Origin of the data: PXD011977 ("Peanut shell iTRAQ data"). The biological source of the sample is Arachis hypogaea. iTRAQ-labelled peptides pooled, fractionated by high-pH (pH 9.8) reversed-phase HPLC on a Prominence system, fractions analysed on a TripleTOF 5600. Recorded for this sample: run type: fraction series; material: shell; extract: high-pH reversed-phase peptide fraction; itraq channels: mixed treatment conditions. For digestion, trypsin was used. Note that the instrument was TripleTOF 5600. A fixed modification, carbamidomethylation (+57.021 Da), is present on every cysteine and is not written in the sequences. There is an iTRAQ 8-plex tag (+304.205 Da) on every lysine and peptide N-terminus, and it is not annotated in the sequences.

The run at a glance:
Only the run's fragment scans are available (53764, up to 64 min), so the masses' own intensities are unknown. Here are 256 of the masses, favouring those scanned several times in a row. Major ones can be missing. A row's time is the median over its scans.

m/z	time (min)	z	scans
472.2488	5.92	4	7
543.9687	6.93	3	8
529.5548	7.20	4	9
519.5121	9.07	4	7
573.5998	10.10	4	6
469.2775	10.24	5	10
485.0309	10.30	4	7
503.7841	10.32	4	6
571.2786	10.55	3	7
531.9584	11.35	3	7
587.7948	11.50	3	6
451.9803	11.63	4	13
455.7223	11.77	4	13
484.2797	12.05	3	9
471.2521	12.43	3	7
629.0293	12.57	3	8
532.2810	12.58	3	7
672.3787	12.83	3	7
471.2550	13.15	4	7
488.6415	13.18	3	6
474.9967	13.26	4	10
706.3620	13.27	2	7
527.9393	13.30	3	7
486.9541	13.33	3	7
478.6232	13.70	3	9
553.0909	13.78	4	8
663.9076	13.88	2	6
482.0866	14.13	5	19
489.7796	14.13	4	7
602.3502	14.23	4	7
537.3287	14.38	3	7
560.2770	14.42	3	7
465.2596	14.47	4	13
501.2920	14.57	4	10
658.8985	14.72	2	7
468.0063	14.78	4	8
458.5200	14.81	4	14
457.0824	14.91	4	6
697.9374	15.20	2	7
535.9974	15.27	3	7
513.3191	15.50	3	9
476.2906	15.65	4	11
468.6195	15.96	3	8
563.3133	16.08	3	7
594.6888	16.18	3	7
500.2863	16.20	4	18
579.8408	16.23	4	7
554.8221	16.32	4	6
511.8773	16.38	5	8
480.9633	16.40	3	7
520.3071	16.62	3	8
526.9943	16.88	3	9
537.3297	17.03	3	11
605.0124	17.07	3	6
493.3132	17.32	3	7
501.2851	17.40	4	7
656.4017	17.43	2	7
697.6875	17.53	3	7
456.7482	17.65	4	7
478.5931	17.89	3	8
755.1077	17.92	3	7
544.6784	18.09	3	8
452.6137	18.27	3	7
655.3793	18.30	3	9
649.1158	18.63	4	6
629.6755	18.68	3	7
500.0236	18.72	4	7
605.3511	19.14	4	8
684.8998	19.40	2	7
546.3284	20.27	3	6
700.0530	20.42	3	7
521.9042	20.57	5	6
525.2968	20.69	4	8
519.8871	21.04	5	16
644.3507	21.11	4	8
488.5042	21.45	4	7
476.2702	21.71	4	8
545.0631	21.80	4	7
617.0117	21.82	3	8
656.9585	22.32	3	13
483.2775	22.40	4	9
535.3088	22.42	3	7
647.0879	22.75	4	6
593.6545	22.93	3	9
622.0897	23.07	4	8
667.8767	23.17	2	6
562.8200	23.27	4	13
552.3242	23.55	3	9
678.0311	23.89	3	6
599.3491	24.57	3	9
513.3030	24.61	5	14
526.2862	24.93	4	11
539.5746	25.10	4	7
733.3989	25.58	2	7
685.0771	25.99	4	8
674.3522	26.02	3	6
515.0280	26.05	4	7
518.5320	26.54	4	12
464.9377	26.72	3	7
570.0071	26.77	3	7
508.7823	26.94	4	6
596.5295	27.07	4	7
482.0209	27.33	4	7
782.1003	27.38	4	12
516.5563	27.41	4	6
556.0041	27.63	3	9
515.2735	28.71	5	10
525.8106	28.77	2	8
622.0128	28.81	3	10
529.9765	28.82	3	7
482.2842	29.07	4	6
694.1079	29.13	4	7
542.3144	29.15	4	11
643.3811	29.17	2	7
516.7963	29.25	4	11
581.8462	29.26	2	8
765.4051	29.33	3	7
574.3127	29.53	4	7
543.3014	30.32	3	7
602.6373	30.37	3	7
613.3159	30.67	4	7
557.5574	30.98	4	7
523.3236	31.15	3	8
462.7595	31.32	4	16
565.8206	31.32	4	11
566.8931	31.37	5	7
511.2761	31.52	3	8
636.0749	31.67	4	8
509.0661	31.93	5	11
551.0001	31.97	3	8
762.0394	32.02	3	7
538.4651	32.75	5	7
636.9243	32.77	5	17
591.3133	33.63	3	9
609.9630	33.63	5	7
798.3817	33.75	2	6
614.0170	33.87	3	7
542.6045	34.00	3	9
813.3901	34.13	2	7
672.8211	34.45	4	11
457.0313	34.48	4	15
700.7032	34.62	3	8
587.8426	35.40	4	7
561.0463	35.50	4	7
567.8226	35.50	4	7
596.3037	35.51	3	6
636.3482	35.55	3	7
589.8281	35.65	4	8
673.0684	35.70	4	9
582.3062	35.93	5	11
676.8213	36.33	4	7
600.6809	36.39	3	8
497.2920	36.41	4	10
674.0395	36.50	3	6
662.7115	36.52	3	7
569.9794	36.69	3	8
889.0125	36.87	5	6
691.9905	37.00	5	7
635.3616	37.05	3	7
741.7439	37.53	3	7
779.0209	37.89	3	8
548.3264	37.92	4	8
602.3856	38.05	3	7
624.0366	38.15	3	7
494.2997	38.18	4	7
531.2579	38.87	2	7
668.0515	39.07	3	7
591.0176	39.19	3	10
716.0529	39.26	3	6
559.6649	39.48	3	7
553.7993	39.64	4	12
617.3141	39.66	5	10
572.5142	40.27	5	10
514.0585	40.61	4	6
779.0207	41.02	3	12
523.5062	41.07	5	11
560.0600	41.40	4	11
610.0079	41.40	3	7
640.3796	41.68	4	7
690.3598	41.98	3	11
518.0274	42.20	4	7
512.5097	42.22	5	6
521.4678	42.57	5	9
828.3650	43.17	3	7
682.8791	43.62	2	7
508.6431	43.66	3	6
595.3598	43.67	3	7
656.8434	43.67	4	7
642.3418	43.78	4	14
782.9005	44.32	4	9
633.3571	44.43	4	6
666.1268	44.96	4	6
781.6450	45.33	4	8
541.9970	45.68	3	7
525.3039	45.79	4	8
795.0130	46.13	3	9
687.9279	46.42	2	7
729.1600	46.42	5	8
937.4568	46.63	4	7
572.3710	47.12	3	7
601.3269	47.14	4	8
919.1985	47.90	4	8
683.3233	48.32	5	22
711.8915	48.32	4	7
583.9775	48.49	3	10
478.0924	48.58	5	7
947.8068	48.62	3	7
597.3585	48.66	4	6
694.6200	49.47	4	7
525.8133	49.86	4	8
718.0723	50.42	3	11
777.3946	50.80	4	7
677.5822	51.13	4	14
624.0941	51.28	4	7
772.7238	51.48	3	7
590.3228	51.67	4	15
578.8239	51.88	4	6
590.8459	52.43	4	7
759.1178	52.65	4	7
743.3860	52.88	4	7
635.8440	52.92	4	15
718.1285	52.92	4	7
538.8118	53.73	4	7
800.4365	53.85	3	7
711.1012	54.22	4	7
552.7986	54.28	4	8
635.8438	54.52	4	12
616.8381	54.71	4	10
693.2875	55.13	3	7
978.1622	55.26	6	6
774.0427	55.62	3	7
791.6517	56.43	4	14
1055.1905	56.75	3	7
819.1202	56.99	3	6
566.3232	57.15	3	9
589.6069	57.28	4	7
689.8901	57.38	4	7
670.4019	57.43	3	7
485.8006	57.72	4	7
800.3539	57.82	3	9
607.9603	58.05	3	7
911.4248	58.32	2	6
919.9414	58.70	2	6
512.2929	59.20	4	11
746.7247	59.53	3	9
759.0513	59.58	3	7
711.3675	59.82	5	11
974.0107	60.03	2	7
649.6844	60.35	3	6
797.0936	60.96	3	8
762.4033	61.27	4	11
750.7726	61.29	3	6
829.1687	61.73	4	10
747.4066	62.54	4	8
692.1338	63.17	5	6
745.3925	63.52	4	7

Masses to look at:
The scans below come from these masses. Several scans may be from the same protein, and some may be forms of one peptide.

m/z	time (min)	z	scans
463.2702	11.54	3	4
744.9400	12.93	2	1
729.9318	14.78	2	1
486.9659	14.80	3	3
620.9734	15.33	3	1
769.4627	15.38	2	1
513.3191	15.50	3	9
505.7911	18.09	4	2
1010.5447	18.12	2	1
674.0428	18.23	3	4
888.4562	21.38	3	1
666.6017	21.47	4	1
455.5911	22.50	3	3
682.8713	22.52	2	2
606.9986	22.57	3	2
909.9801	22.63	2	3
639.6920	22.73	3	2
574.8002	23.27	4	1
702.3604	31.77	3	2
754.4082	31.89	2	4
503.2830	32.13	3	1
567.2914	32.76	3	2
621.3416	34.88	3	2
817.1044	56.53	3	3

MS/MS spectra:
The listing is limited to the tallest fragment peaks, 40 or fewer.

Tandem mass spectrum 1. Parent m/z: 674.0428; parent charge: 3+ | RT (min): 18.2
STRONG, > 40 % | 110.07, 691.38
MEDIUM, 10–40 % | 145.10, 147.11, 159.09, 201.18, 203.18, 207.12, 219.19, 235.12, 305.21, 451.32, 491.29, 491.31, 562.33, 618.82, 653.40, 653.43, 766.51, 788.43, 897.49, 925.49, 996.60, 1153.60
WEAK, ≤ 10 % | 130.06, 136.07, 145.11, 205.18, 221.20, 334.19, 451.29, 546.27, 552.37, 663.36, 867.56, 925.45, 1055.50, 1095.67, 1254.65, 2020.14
Assigned peaks:
451.32: y1 +K
552.37: y2 +T
653.43: y3 +T
766.51: y4 +I
867.56: y5 +T
996.60: y6 +E
1095.67: y7 +V
491.29: b1 +W
562.33: b2 +A
691.38: b3 +E
788.43: b4 +P
925.49: b5 +H
1153.60: b7 +VE
1254.65: b8 +T
618.82: b8-H2O++
2020.14: precursor
110.07: imm. H
159.09: imm. W
First choice: WAEPHVETITTK, 99%
Protein: Uncharacterized protein (Ahy_A10g048048, A0A445B455)

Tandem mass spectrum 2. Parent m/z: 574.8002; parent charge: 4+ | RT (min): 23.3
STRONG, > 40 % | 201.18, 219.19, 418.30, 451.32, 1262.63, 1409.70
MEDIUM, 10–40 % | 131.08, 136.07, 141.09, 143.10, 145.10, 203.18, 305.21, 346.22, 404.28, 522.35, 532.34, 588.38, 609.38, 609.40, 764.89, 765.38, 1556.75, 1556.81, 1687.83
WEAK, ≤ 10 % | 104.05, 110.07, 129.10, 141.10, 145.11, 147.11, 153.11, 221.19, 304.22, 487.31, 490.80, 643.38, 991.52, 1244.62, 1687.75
Assigned peaks:
451.32: y1 +K
522.35: y2 +A
609.38: y3 +S
418.30: b1 +I
532.34: b2 +N
991.52: b6
1262.63: b8 +RD
1409.70: b9 +F
1556.75: b10 +F
1687.83: b11 +M
643.38: b3-NH3
1244.62: b8-H2O
104.05: imm. M
305.21: tag ion
First choice: INQDTDRDFFMSAK, 99%
Protein: ATP-dependent Clp protease proteolytic subunit (DS421_19g648760, A0A6B9V8I4)

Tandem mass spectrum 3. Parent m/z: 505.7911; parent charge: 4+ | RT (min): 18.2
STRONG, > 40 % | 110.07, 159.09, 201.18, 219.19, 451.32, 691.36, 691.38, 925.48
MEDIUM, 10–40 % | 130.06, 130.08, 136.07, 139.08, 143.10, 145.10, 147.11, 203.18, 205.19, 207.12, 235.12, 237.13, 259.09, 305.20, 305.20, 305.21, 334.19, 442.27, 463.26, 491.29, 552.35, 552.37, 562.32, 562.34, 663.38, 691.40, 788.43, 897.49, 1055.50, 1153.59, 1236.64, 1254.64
Same neutral mass as scan 1, in a different charge state and at about the same time. Shared peaks include that scan's b2, b3, b4, b5, b7, b8, y1 and y2.
Assigned peaks:
451.32: y1 +K
552.37: y2 +T
491.29: b1 +W
562.34: b2 +A
691.38: b3 +E
788.43: b4 +P
925.48: b5 +H
1153.59: b7 +VE
1254.64: b8 +T
1236.64: b8-H2O
663.38: a3
897.49: a5
334.19: internal PHV
110.07: imm. H
305.21: tag ion
First choice: WAEPHVETITTK, 99%
Protein: Uncharacterized protein (Ahy_A10g048048, A0A445B455)

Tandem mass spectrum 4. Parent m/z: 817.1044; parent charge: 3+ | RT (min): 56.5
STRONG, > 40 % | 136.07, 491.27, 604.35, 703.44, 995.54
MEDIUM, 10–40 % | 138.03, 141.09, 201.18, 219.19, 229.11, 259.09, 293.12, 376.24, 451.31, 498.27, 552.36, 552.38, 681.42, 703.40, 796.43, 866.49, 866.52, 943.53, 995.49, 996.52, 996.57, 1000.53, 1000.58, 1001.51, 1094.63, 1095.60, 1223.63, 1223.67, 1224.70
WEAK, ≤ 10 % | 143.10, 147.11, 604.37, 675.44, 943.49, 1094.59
Assigned peaks:
451.31: y1 +K
552.36: y2 +T
796.43: y4 +DE
943.49: y5 +F
1000.53: y6 +G
376.24: b1 +A
491.27: b2 +D
604.37: b3 +L
703.44: b4 +V
866.49: b5 +Y
995.54: b6 +E
1094.59: b7 +V
1223.63: b8 +E
1095.60: y7-H2O
136.07: imm. Y
First choice: ADLVYEVELIGFDETK, 99%
Protein: peptidylprolyl isomerase (Ahy_A06g027817, A0A445CPW1)

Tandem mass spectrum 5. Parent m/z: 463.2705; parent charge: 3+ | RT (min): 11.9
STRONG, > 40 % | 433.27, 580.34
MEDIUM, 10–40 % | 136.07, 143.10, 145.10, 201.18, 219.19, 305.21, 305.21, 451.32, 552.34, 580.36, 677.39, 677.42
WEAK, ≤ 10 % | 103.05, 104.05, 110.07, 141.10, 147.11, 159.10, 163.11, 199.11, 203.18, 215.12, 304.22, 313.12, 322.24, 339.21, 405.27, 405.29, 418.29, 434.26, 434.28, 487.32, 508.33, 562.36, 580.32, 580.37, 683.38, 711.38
Assigned peaks:
451.32: y1 +K
580.36: y2 +E
434.26: y5++ +SIS
433.27: b2 +AG
562.36: y2-H2O
405.27: a2
305.21: tag ion
First choice: AGSSISEK with an M+1 precursor, 75%
Protein: 4-coumarate--CoA ligase-like (Ahy_A02g010053, A0A445EJ09), if the peptide is right

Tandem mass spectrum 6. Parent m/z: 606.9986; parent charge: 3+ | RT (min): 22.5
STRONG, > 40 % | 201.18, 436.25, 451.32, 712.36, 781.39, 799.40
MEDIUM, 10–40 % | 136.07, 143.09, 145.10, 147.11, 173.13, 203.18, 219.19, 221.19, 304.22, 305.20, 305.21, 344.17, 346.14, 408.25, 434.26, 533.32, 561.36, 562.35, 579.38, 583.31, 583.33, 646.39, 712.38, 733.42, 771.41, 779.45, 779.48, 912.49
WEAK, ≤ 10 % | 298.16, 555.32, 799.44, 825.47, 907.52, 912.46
Assigned peaks:
451.32: y1 +K
579.38: y2 +Q
779.45: y4 +AE
907.52: y5 +Q
436.25: b1 +M
583.33: b2 +F
712.36: b3 +E
799.40: b4 +S
912.49: b5 +I
562.35: y2-NH3
781.39: b4-H2O
555.32: a2
305.21: tag ion
First choice: MFESIQAEQK, 99%
Protein: threonine--tRNA ligase (Ahy_B05g078269, A0A444Z6Q5)

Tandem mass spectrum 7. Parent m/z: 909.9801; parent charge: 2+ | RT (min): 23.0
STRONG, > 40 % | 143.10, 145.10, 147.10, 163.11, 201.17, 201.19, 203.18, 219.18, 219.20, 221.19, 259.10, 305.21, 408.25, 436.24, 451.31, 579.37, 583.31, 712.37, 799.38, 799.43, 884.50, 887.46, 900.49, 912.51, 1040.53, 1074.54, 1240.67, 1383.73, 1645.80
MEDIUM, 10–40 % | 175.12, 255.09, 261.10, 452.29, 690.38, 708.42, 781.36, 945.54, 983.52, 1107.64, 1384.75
The same neutral mass as scan 6, at another charge and at about the same time. Recurring here: scan 6's b1, b3, b4, y1 and y2.
Assigned peaks:
451.31: y1 +K
579.37: y2 +Q
708.42: y3 +E
1107.64: y7
1383.73: y9 +FE
436.24: b1 +M
583.31: b2 +F
712.37: b3 +E
799.38: b4 +S
1040.53: b6 +IQ
781.36: b4-H2O
408.25: a1
First choice: MFESIQAEQK, 99%
Protein: threonine--tRNA ligase (Ahy_B05g078269, A0A444Z6Q5)

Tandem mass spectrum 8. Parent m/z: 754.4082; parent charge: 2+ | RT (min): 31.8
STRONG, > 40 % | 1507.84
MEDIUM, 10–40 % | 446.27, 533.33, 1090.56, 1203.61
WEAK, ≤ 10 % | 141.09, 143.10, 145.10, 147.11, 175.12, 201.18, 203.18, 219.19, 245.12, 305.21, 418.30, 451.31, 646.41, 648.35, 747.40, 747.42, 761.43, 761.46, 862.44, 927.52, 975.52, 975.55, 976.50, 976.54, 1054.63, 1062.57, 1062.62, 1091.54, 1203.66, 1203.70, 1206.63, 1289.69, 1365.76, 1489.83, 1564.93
Assigned peaks:
175.12: y1 +R
446.27: y4 +ALS
747.40: y7 +VSD
862.44: y8 +D
975.52: y9 +I
418.30: b1 +I
533.33: b2 +D
646.41: b3 +I
761.43: b4 +D
1062.57: b7 +VSD
245.12: y2-NH3
1507.84: precursor
First choice: IDIDVSDALSR, 99%
Protein: threonine--tRNA ligase (Ahy_B05g078269, A0A444Z6Q5) (or a close relative)

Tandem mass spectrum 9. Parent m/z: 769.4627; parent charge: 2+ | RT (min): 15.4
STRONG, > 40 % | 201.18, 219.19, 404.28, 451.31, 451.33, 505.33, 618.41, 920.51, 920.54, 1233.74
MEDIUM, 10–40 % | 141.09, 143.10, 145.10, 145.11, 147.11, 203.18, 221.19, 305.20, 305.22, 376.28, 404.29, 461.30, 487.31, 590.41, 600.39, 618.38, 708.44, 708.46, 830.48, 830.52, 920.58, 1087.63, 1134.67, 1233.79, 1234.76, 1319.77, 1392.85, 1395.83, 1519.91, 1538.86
Assigned peaks:
708.46: y4
920.54: y6 +PD
1134.67: y8 +TL
404.28: b1 +V
505.33: b2 +T
618.41: b3 +L
830.48: b5 +PD
1087.63: b8 +GTV
487.31: b2-H2O
600.39: b3-H2O
376.28: a1
590.41: a3
First choice: VTLPDGTVK, 98%
Protein: threonine--tRNA ligase (Ahy_B05g078269, A0A444Z6Q5)

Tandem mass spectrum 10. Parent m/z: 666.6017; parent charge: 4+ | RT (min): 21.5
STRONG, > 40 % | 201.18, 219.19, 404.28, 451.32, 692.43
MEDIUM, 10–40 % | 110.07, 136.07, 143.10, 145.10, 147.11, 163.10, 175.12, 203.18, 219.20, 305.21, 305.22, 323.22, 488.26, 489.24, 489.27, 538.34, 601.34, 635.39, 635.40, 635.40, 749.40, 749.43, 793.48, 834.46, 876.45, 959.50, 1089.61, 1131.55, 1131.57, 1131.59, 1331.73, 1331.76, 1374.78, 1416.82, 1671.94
Assigned peaks:
451.32: y1 +K
538.34: y2 +S
635.40: y3 +P
692.43: y4 +G
793.48: y5 +T
404.28: b1 +V
876.45: b5
749.40: y12-NH3++
1131.55: b8-H2O
First choice: VNQDDTATLLYSSGTTGPSK, 90%
Protein: 4-coumarate--CoA ligase-like (Ahy_A02g010053, A0A445EJ09)

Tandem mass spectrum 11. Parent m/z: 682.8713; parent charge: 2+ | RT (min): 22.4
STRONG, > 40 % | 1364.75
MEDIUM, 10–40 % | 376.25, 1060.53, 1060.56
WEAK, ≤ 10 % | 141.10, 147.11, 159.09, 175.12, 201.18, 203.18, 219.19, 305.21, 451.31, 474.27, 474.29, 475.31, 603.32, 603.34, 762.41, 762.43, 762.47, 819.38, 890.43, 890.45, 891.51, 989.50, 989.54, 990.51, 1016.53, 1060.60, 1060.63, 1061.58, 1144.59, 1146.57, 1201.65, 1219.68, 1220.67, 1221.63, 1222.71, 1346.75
Assigned peaks:
175.12: y1 +R
603.32: y4 +EWL
890.43: y7 +ATD
989.50: y8 +V
376.25: b1 +A
475.31: b2 +V
762.43: b5 +ATD
159.09: imm. W
305.21: tag ion
First choice: AVATDEWLR, 99%
Protein: NADH:ubiquinone reductase (non-electrogenic) (Ahy_A02g005816, A0A445E8H6)

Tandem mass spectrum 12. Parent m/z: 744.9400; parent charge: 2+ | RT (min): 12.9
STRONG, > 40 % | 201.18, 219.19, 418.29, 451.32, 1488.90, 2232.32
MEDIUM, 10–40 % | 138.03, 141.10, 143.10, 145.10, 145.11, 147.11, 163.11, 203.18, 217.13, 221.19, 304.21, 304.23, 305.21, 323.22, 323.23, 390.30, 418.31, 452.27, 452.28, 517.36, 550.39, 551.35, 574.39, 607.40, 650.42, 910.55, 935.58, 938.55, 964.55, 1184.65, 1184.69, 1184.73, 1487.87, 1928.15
Assigned peaks:
451.32: y1 +K
938.55: y6
452.28: b1 +F
551.35: b2 +V
650.42: b3 +V
1488.90: precursor
305.21: tag ion
First choice: FVVETSAK, 90%
Protein: a variant or close relative of NmrA-like domain-containing protein (Ahy_A07g035517, A0A445CEB3)

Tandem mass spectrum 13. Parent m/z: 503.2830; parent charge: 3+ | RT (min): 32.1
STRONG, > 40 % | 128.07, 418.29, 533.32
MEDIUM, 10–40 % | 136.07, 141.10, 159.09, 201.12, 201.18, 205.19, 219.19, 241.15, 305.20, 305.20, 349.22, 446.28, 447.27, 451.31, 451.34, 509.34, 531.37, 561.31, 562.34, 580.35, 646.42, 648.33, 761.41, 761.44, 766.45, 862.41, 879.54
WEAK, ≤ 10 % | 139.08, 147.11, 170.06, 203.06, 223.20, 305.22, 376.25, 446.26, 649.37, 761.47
Same neutral mass as scan 8, in a different charge state and at about the same time. Recurring here: scan 8's b1, b2, b3, b4 and y4.
Assigned peaks:
446.28: y4
648.33: y6 +SD
862.41: y8 +DV
418.29: b1 +I
533.32: b2 +D
646.42: b3 +I
761.44: b4 +D
First choice: IDIDVSDALSR, 99%
Protein: threonine--tRNA ligase (Ahy_B05g078269, A0A444Z6Q5) (or a close relative)

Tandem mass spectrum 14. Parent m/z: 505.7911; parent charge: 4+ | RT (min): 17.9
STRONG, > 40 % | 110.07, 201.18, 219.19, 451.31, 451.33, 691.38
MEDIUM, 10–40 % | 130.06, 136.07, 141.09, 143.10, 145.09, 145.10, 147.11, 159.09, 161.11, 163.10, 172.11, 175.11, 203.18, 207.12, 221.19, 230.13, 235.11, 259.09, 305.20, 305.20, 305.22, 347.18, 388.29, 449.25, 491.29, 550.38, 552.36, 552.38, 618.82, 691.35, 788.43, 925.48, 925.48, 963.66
Same precursor as scan 3 and at about the same time. Recurring here: scan 3's b1, b3, b4, b5 and y1.
Assigned peaks:
451.31: y1 +K
552.36: y2 +T
491.29: b1 +W
691.38: b3 +AE
788.43: b4 +P
925.48: b5 +H
618.82: b8-H2O++
110.07: imm. H
First choice: WAEPHVETITTK, 99%
Protein: Uncharacterized protein (Ahy_A10g048048, A0A445B455)

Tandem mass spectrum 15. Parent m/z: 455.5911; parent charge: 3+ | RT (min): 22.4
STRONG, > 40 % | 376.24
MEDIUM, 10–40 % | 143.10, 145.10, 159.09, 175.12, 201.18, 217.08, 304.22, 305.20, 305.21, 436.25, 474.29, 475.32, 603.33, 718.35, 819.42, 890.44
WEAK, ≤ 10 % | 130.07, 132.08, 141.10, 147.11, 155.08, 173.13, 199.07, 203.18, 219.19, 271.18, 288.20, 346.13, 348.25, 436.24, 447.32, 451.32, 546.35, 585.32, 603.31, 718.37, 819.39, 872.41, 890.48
Same neutral mass as scan 11, at another charge and at about the same time. The peaks in common include that scan's b1, b2 and y7.
Assigned peaks:
288.20: y2 +LR
474.29: y3 +W
603.33: y4 +E
718.35: y5 +D
819.39: y6 +T
890.44: y7 +A
376.24: b1 +A
475.32: b2 +V
546.35: b3 +A
271.18: y2-NH3
585.32: y4-H2O
872.41: y7-H2O
348.25: a1
447.32: a2
305.21: tag ion
First choice: AVATDEWLR, 99%
Protein: NADH:ubiquinone reductase (non-electrogenic) (Ahy_A02g005816, A0A445E8H6)

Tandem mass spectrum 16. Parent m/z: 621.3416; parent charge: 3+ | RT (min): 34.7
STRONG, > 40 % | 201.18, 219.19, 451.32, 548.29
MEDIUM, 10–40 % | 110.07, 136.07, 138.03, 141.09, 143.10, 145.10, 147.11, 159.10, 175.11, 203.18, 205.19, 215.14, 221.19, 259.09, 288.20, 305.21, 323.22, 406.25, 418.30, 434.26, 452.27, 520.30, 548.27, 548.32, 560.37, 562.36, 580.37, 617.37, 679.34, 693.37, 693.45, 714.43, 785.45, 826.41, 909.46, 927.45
Assigned peaks:
451.32: y1 +K
580.37: y2 +E
693.45: y3 +I
434.26: b1 +E
548.29: b2 +N
679.34: b3 +M
826.41: b4 +F
927.45: b5 +T
562.36: y2-H2O
909.46: b5-H2O
406.25: a1
520.30: a2
First choice: ENMFTLEIEK, 99%
Protein: threonine--tRNA ligase (Ahy_B05g078269, A0A444Z6Q5)

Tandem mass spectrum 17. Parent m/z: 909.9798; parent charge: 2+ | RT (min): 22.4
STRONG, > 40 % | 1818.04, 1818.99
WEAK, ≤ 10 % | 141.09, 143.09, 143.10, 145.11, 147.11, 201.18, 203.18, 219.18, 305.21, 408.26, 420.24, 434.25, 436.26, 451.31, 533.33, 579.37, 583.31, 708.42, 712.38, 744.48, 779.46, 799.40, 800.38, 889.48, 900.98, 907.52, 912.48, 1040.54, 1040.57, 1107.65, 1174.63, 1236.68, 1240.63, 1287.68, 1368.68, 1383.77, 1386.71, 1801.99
The same precursor as scan 7. The peaks in common include that scan's b2, b6, y2, y3 and y7.
Assigned peaks:
579.37: y2 +QK
708.42: y3 +E
779.46: y4 +A
907.52: y5 +Q
1107.65: y7 +SI
1236.68: y8 +E
1383.77: y9 +F
436.26: b1 +M
583.31: b2 +F
799.40: b4 +ES
912.48: b5 +I
1040.54: b6 +Q
1240.63: b8 +AE
1368.68: b9 +Q
408.26: a1
900.98: precursor-H2O++
1818.99: precursor
First choice: MFESIQAEQK, 99%
Protein: threonine--tRNA ligase (Ahy_B05g078269, A0A444Z6Q5)

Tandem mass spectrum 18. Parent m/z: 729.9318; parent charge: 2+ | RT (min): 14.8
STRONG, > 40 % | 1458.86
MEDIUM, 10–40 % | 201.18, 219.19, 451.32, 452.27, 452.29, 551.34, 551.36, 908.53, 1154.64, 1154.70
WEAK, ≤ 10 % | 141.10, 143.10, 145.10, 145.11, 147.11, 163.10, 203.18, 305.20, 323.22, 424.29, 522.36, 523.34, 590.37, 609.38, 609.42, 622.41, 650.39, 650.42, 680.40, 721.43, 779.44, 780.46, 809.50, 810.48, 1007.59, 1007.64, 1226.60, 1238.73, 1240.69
Assigned peaks:
451.32: y1 +K
522.36: y2 +A
609.38: y3 +S
908.53: y6 +VEA
1007.59: y7 +V
452.27: b1 +F
551.34: b2 +V
650.42: b3 +V
779.44: b4 +E
424.29: a1
523.34: a2
622.41: a3
721.43: precursor-NH3++
1458.86: precursor
First choice: FVVEASAK, 98%
Protein: NmrA-like domain-containing protein (Ahy_A07g035517, A0A445CEB3)

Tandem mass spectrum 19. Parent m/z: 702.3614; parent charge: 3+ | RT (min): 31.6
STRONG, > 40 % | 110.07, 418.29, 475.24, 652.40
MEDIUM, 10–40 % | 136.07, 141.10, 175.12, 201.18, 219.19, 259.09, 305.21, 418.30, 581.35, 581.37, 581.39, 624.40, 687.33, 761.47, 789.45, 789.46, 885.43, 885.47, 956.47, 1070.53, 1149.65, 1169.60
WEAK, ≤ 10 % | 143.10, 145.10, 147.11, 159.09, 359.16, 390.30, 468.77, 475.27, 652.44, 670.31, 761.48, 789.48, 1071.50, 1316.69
Assigned peaks:
175.12: y1 +R
475.24: y3 +WN
687.33: y5 +PD
885.43: y7 +PT
956.47: y8 +A
1169.60: y10 +VN
418.30: b1 +L
581.37: b2 +Y
652.40: b3 +A
789.46: b4 +H
468.77: b5++ +F
1149.65: b7 +VN
670.31: y5-NH3
390.30: a1
624.40: a3
761.47: a4
110.07: imm. H
159.09: imm. W
First choice: LYAHFVNAPTPDWNR, 99%
Protein: PsbP C-terminal domain-containing protein (Ahy_A08g040338, A0A445BYX6)

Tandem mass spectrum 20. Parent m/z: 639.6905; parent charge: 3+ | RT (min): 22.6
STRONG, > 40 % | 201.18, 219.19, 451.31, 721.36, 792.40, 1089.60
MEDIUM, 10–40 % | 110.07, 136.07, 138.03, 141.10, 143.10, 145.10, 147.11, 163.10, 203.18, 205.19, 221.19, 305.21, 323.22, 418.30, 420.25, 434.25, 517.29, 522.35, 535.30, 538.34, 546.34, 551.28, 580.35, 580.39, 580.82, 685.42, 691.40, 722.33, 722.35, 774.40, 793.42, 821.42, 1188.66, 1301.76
Assigned peaks:
451.31: y1 +K
580.35: y2 +E
551.28: b2 +MD
722.35: b4 +GN
821.42: b5 +V
691.40: y3-NH3
793.42: a5
First choice: MDGNVLFQQEK, 98%
Protein: peptidylprolyl isomerase (Ahy_A06g027817, A0A445CPW1)

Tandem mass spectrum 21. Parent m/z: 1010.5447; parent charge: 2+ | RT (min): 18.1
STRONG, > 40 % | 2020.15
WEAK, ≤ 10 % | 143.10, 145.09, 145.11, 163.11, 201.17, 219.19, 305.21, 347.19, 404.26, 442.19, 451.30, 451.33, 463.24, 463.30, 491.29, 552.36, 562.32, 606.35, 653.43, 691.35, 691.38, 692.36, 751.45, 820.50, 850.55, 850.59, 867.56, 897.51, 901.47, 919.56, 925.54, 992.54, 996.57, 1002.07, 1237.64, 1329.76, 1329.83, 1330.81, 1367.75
Same neutral mass as scan 1, at another charge and at about the same time. Recurring here: that scan's b1, b2, b3, y2 and y5.
Assigned peaks:
552.36: y2 +TK
867.56: y5 +TIT
1329.76: y9
491.29: b1 +W
562.32: b2 +A
691.38: b3 +E
463.30: a1
1002.07: precursor-NH3++
First choice: WAEPHVETITTK, 90%
Protein: Uncharacterized protein (Ahy_A10g048048, A0A445B455)

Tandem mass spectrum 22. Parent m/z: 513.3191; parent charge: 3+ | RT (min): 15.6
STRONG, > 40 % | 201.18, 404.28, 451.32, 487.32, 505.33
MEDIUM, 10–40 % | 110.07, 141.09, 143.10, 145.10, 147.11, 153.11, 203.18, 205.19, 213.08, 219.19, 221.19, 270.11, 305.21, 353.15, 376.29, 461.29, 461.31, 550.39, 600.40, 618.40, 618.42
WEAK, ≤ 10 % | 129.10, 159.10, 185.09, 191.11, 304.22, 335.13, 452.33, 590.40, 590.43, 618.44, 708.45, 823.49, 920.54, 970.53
Same neutral mass as scan 9, in a different charge state and at about the same time. The peaks in common include that scan's b1, b2, b3, y4 and y6.
Assigned peaks:
451.32: y1 +K
550.39: y2 +V
708.45: y4 +GT
823.49: y5 +D
920.54: y6 +P
404.28: b1 +V
505.33: b2 +T
618.42: b3 +L
487.32: b2-H2O
600.40: b3-H2O
970.53: b7-H2O
376.29: a1
590.43: a3
270.11: internal PDG
First choice: VTLPDGTVK, 99%
Protein: threonine--tRNA ligase (Ahy_B05g078269, A0A444Z6Q5)

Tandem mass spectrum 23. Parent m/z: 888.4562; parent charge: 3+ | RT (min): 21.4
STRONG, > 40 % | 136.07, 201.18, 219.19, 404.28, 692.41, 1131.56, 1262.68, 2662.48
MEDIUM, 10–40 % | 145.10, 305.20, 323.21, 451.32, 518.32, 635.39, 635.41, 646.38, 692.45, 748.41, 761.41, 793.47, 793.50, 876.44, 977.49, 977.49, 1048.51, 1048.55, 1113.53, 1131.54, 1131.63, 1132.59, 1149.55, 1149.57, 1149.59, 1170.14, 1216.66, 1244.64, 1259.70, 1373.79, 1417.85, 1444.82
The same neutral mass as scan 10, in a different charge state and at about the same time. Recurring here: that scan's b1, b5, y1, y3, y4 and y5.
Assigned peaks:
451.32: y1 +K
635.39: y3 +PS
692.41: y4 +G
793.47: y5 +T
404.28: b1 +V
518.32: b2 +N
646.38: b3 +Q
761.41: b4 +D
876.44: b5 +D
977.49: b6 +T
1048.51: b7 +A
1149.57: b8 +T
1131.56: b8-H2O
1244.64: b9-H2O
136.07: imm. Y
First choice: VNQDDTATLLYSSGTTGPSK, 99%
Protein: 4-coumarate--CoA ligase-like (Ahy_A02g010053, A0A445EJ09)

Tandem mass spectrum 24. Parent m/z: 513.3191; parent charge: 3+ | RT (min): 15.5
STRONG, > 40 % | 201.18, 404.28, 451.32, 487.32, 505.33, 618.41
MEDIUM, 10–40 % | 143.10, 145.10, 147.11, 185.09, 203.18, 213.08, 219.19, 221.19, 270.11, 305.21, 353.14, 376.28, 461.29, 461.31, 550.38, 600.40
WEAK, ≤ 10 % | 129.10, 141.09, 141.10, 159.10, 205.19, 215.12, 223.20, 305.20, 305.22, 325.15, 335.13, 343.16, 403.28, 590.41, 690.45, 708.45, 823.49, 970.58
The same precursor as scan 22 and at about the same time. Recurring here: scan 22's b1, b2, b3, y1, y2, y4 and y5.
Assigned peaks:
451.32: y1 +K
550.38: y2 +V
708.45: y4 +GT
823.49: y5 +D
404.28: b1 +V
505.33: b2 +T
618.41: b3 +L
690.45: y4-H2O
487.32: b2-H2O
600.40: b3-H2O
376.28: a1
590.41: a3
185.09: internal PD-CO
213.08: internal PD
270.11: internal PDG
First choice: VTLPDGTVK, 99%
Protein: threonine--tRNA ligase (Ahy_B05g078269, A0A444Z6Q5)

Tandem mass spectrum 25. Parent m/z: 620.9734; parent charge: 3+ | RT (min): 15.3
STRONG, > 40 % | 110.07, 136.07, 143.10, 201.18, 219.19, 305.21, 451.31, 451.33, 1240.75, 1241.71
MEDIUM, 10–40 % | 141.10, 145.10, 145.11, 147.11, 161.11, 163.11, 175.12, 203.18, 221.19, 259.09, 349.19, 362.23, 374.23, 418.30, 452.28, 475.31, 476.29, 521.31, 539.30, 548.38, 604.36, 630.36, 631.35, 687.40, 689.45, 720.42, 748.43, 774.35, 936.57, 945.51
Assigned peaks:
349.19: y3 +SSR
774.35: y6 +YFD
452.28: b1 +F
539.30: b2 +S
521.31: b2-H2O
110.07: imm. H
136.07: imm. Y
First choice: FSPQEGHYFDSSR, 90%
Protein: isoamylase (Ahy_B03g064535, A0A444ZZS4)

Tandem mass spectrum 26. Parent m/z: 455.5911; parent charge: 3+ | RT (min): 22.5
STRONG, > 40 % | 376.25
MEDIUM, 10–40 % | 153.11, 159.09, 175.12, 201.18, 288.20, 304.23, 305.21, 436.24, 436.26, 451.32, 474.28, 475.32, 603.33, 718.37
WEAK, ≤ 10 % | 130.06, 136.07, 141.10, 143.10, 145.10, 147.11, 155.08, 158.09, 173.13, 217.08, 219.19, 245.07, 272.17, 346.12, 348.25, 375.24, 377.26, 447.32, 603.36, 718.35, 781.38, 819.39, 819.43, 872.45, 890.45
The same precursor as scan 15 and at about the same time. The peaks in common include that scan's b1, b2, y2, y3, y4, y5, y6 and y7.
Assigned peaks:
175.12: y1 +R
288.20: y2 +L
474.28: y3 +W
603.33: y4 +E
718.35: y5 +D
819.39: y6 +T
890.45: y7 +A
376.25: b1 +A
475.32: b2 +V
158.09: y1-NH3
348.25: a1
447.32: a2
217.08: internal TD
245.07: internal DE
346.12: internal TDE
159.09: imm. W
305.21: tag ion
First choice: AVATDEWLR, 99%
Protein: NADH:ubiquinone reductase (non-electrogenic) (Ahy_A02g005816, A0A445E8H6)

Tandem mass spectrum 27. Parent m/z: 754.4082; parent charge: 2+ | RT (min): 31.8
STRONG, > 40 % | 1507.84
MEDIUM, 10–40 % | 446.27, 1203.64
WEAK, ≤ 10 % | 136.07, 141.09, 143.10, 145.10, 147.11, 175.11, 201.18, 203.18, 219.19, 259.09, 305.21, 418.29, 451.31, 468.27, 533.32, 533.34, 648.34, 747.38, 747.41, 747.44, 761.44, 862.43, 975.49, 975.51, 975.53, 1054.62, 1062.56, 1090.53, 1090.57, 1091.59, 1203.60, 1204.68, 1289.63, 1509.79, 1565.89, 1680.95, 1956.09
The same precursor as scan 8 and at about the same time. Shared peaks include scan 8's b1, b2, b4, b7, y4, y7, y8 and y9.
Assigned peaks:
446.27: y4
648.34: y6 +SD
747.41: y7 +V
862.43: y8 +D
975.51: y9 +I
1090.53: y10 +D
418.29: b1 +I
533.32: b2 +D
761.44: b4 +ID
1062.56: b7 +VSD
1507.84: precursor
305.21: tag ion
First choice: IDIDVSDALSR, 99%
Protein: threonine--tRNA ligase (Ahy_B05g078269, A0A444Z6Q5) (or a close relative)

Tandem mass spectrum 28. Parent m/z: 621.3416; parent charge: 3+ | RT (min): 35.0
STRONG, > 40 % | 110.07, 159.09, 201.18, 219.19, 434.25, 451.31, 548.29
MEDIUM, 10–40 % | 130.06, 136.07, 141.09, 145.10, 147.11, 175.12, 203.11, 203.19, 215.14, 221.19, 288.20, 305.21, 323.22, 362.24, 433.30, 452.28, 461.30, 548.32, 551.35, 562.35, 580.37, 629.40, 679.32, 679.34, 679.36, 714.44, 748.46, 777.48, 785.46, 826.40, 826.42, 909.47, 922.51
Same precursor as scan 16 and at about the same time. The peaks in common include scan 16's b1, b2, b3, b4, y1 and y2.
Assigned peaks:
451.31: y1 +K
580.37: y2 +E
434.25: b1 +E
548.29: b2 +N
679.34: b3 +M
826.40: b4 +F
433.30: y1-H2O
562.35: y2-H2O
First choice: ENMFTLEIEK, 99%
Protein: threonine--tRNA ligase (Ahy_B05g078269, A0A444Z6Q5)

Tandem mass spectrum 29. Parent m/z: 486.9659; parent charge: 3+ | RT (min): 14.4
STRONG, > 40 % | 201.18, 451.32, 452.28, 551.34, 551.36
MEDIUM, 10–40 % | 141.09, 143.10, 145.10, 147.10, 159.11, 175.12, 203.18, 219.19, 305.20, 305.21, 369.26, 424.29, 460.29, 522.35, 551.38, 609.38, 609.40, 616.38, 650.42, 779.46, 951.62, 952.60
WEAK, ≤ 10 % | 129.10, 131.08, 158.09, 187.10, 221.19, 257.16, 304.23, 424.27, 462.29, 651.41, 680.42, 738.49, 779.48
Same neutral mass as scan 18, at another charge and at about the same time. The peaks in common include scan 18's b1, b3, y1, y2 and y3.
Assigned peaks:
451.32: y1 +K
522.35: y2 +A
609.38: y3 +S
305.20: y3++
680.42: y4 +A
452.28: b1 +F
551.36: b2 +V
650.42: b3 +V
779.46: b4 +E
424.29: a1
First choice: FVVEASAK, 99%
Protein: NmrA-like domain-containing protein (Ahy_A07g035517, A0A445CEB3)

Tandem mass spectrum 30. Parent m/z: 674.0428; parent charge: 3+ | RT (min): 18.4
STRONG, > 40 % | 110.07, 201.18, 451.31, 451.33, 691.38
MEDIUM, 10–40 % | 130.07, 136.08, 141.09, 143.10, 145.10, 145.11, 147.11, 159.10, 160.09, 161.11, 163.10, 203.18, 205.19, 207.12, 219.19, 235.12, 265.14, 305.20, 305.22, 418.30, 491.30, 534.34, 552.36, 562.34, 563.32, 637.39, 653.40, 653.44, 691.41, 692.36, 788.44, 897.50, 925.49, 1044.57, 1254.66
The same precursor as scan 1 and at about the same time. The peaks in common include scan 1's b1, b2, b3, b4, b5, b8, y1 and y2.
Assigned peaks:
451.33: y1 +K
552.36: y2 +T
491.30: b1 +W
562.34: b2 +A
691.38: b3 +E
788.44: b4 +P
925.49: b5 +H
1254.66: b8 +VET
534.34: a2
897.50: a5
305.22: tag ion
First choice: WAEPHVETITTK, 99%
Protein: Uncharacterized protein (Ahy_A10g048048, A0A445B455)

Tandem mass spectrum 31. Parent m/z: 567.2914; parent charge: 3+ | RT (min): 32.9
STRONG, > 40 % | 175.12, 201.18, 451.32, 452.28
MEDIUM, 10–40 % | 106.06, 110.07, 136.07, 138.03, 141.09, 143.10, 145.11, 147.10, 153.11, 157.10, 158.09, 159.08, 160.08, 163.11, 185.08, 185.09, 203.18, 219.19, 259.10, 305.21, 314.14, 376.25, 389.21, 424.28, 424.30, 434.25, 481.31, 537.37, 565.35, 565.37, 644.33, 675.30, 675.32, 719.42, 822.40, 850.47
Assigned peaks:
175.12: y1 +R
389.21: y3 +VD
675.30: y6 +GND
452.28: b1 +F
565.37: b2 +L
158.09: y1-NH3
424.28: a1
537.37: a2
First choice: FLPSEFGNDVDR, 90%
Protein: NmrA-like domain-containing protein (Ahy_A07g035517, A0A445CEB3)

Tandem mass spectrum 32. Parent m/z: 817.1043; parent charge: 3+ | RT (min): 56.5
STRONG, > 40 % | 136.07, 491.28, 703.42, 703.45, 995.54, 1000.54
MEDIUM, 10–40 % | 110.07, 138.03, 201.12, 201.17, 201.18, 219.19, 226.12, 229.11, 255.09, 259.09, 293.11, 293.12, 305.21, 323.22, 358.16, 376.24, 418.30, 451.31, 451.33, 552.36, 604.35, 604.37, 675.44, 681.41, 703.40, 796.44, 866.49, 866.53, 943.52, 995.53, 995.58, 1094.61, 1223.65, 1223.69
Same precursor as scan 4 and at about the same time. Shared peaks include that scan's b3, b5, b6, b7, b8, y2, y4 and y6.
Assigned peaks:
451.33: y1 +K
552.36: y2 +T
681.41: y3 +E
796.44: y4 +D
1000.54: y6 +GF
491.28: b2 +AD
604.37: b3 +L
703.42: b4 +V
866.49: b5 +Y
995.54: b6 +E
1094.61: b7 +V
1223.65: b8 +E
675.44: a4
358.16: internal EVE
305.21: tag ion
First choice: ADLVYEVELIGFDETK, 99%
Protein: peptidylprolyl isomerase (Ahy_A06g027817, A0A445CPW1)

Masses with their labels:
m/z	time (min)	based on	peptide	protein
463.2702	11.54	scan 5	AGSSISEK with an M+1 precursor (uncertain)	4-coumarate--CoA ligase-like (A0A445EJ09), if the peptide is right
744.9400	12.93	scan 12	FVVETSAK	a variant or close relative of NmrA-like domain-containing protein (A0A445CEB3)
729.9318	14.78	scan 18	FVVEASAK	NmrA-like domain-containing protein (A0A445CEB3)
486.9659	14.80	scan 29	FVVEASAK	NmrA-like domain-containing protein (A0A445CEB3)
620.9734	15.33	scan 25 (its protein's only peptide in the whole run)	FSPQEGHYFDSSR	isoamylase (A0A444ZZS4) (rests on one peptide)
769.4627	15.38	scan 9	VTLPDGTVK	threonine--tRNA ligase (A0A444Z6Q5)
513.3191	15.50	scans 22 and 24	VTLPDGTVK	threonine--tRNA ligase (A0A444Z6Q5)
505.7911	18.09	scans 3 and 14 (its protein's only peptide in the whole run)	WAEPHVETITTK	Uncharacterized protein (A0A445B455) (rests on one peptide)
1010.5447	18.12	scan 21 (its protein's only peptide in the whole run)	WAEPHVETITTK	Uncharacterized protein (A0A445B455) (rests on one peptide)
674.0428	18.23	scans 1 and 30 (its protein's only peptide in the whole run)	WAEPHVETITTK	Uncharacterized protein (A0A445B455) (rests on one peptide)
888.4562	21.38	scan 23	VNQDDTATLLYSSGTTGPSK	4-coumarate--CoA ligase-like (A0A445EJ09)
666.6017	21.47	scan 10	VNQDDTATLLYSSGTTGPSK	4-coumarate--CoA ligase-like (A0A445EJ09)
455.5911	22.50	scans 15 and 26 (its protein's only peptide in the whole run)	AVATDEWLR	NADH:ubiquinone reductase (non-electrogenic) (A0A445E8H6) (rests on one peptide)
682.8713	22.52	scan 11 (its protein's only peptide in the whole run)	AVATDEWLR	NADH:ubiquinone reductase (non-electrogenic) (A0A445E8H6) (rests on one peptide)
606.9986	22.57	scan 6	MFESIQAEQK	threonine--tRNA ligase (A0A444Z6Q5)
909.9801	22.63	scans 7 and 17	MFESIQAEQK	threonine--tRNA ligase (A0A444Z6Q5)
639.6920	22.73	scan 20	MDGNVLFQQEK	peptidylprolyl isomerase (A0A445CPW1)
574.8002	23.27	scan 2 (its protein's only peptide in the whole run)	INQDTDRDFFMSAK	ATP-dependent Clp protease proteolytic subunit (A0A6B9V8I4) (rests on one peptide)
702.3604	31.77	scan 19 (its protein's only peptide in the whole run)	LYAHFVNAPTPDWNR	PsbP C-terminal domain-containing protein (A0A445BYX6) (rests on one peptide)
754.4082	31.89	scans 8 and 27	IDIDVSDALSR	threonine--tRNA ligase (A0A444Z6Q5) (or a close relative)
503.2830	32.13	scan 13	IDIDVSDALSR	threonine--tRNA ligase (A0A444Z6Q5) (or a close relative)
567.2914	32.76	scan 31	FLPSEFGNDVDR	NmrA-like domain-containing protein (A0A445CEB3)
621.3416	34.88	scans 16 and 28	ENMFTLEIEK	threonine--tRNA ligase (A0A444Z6Q5)
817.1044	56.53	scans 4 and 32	ADLVYEVELIGFDETK	peptidylprolyl isomerase (A0A445CPW1)

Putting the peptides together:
- Scans 4, 20 and 32: 2 peptides of peptidylprolyl isomerase (Ahy_A06g027817, A0A445CPW1). These scans cover residues 154-169 and 191-201 of its 376 residues.
- Scans 6, 7, 8, 9, 13, 16, 17, 22, 24, 27 and 28: 4 peptides of threonine--tRNA ligase (Ahy_B05g078269, A0A444Z6Q5). These scans cover residues 58-67, 80-88, 391-400 and 541-551 of its 712 residues. 1 of the peptides could also come from a close relative.
- Scans 12, 18, 29 and 31: 3 peptides of NmrA-like domain-containing protein (Ahy_A07g035517, A0A445CEB3) or of its close relatives.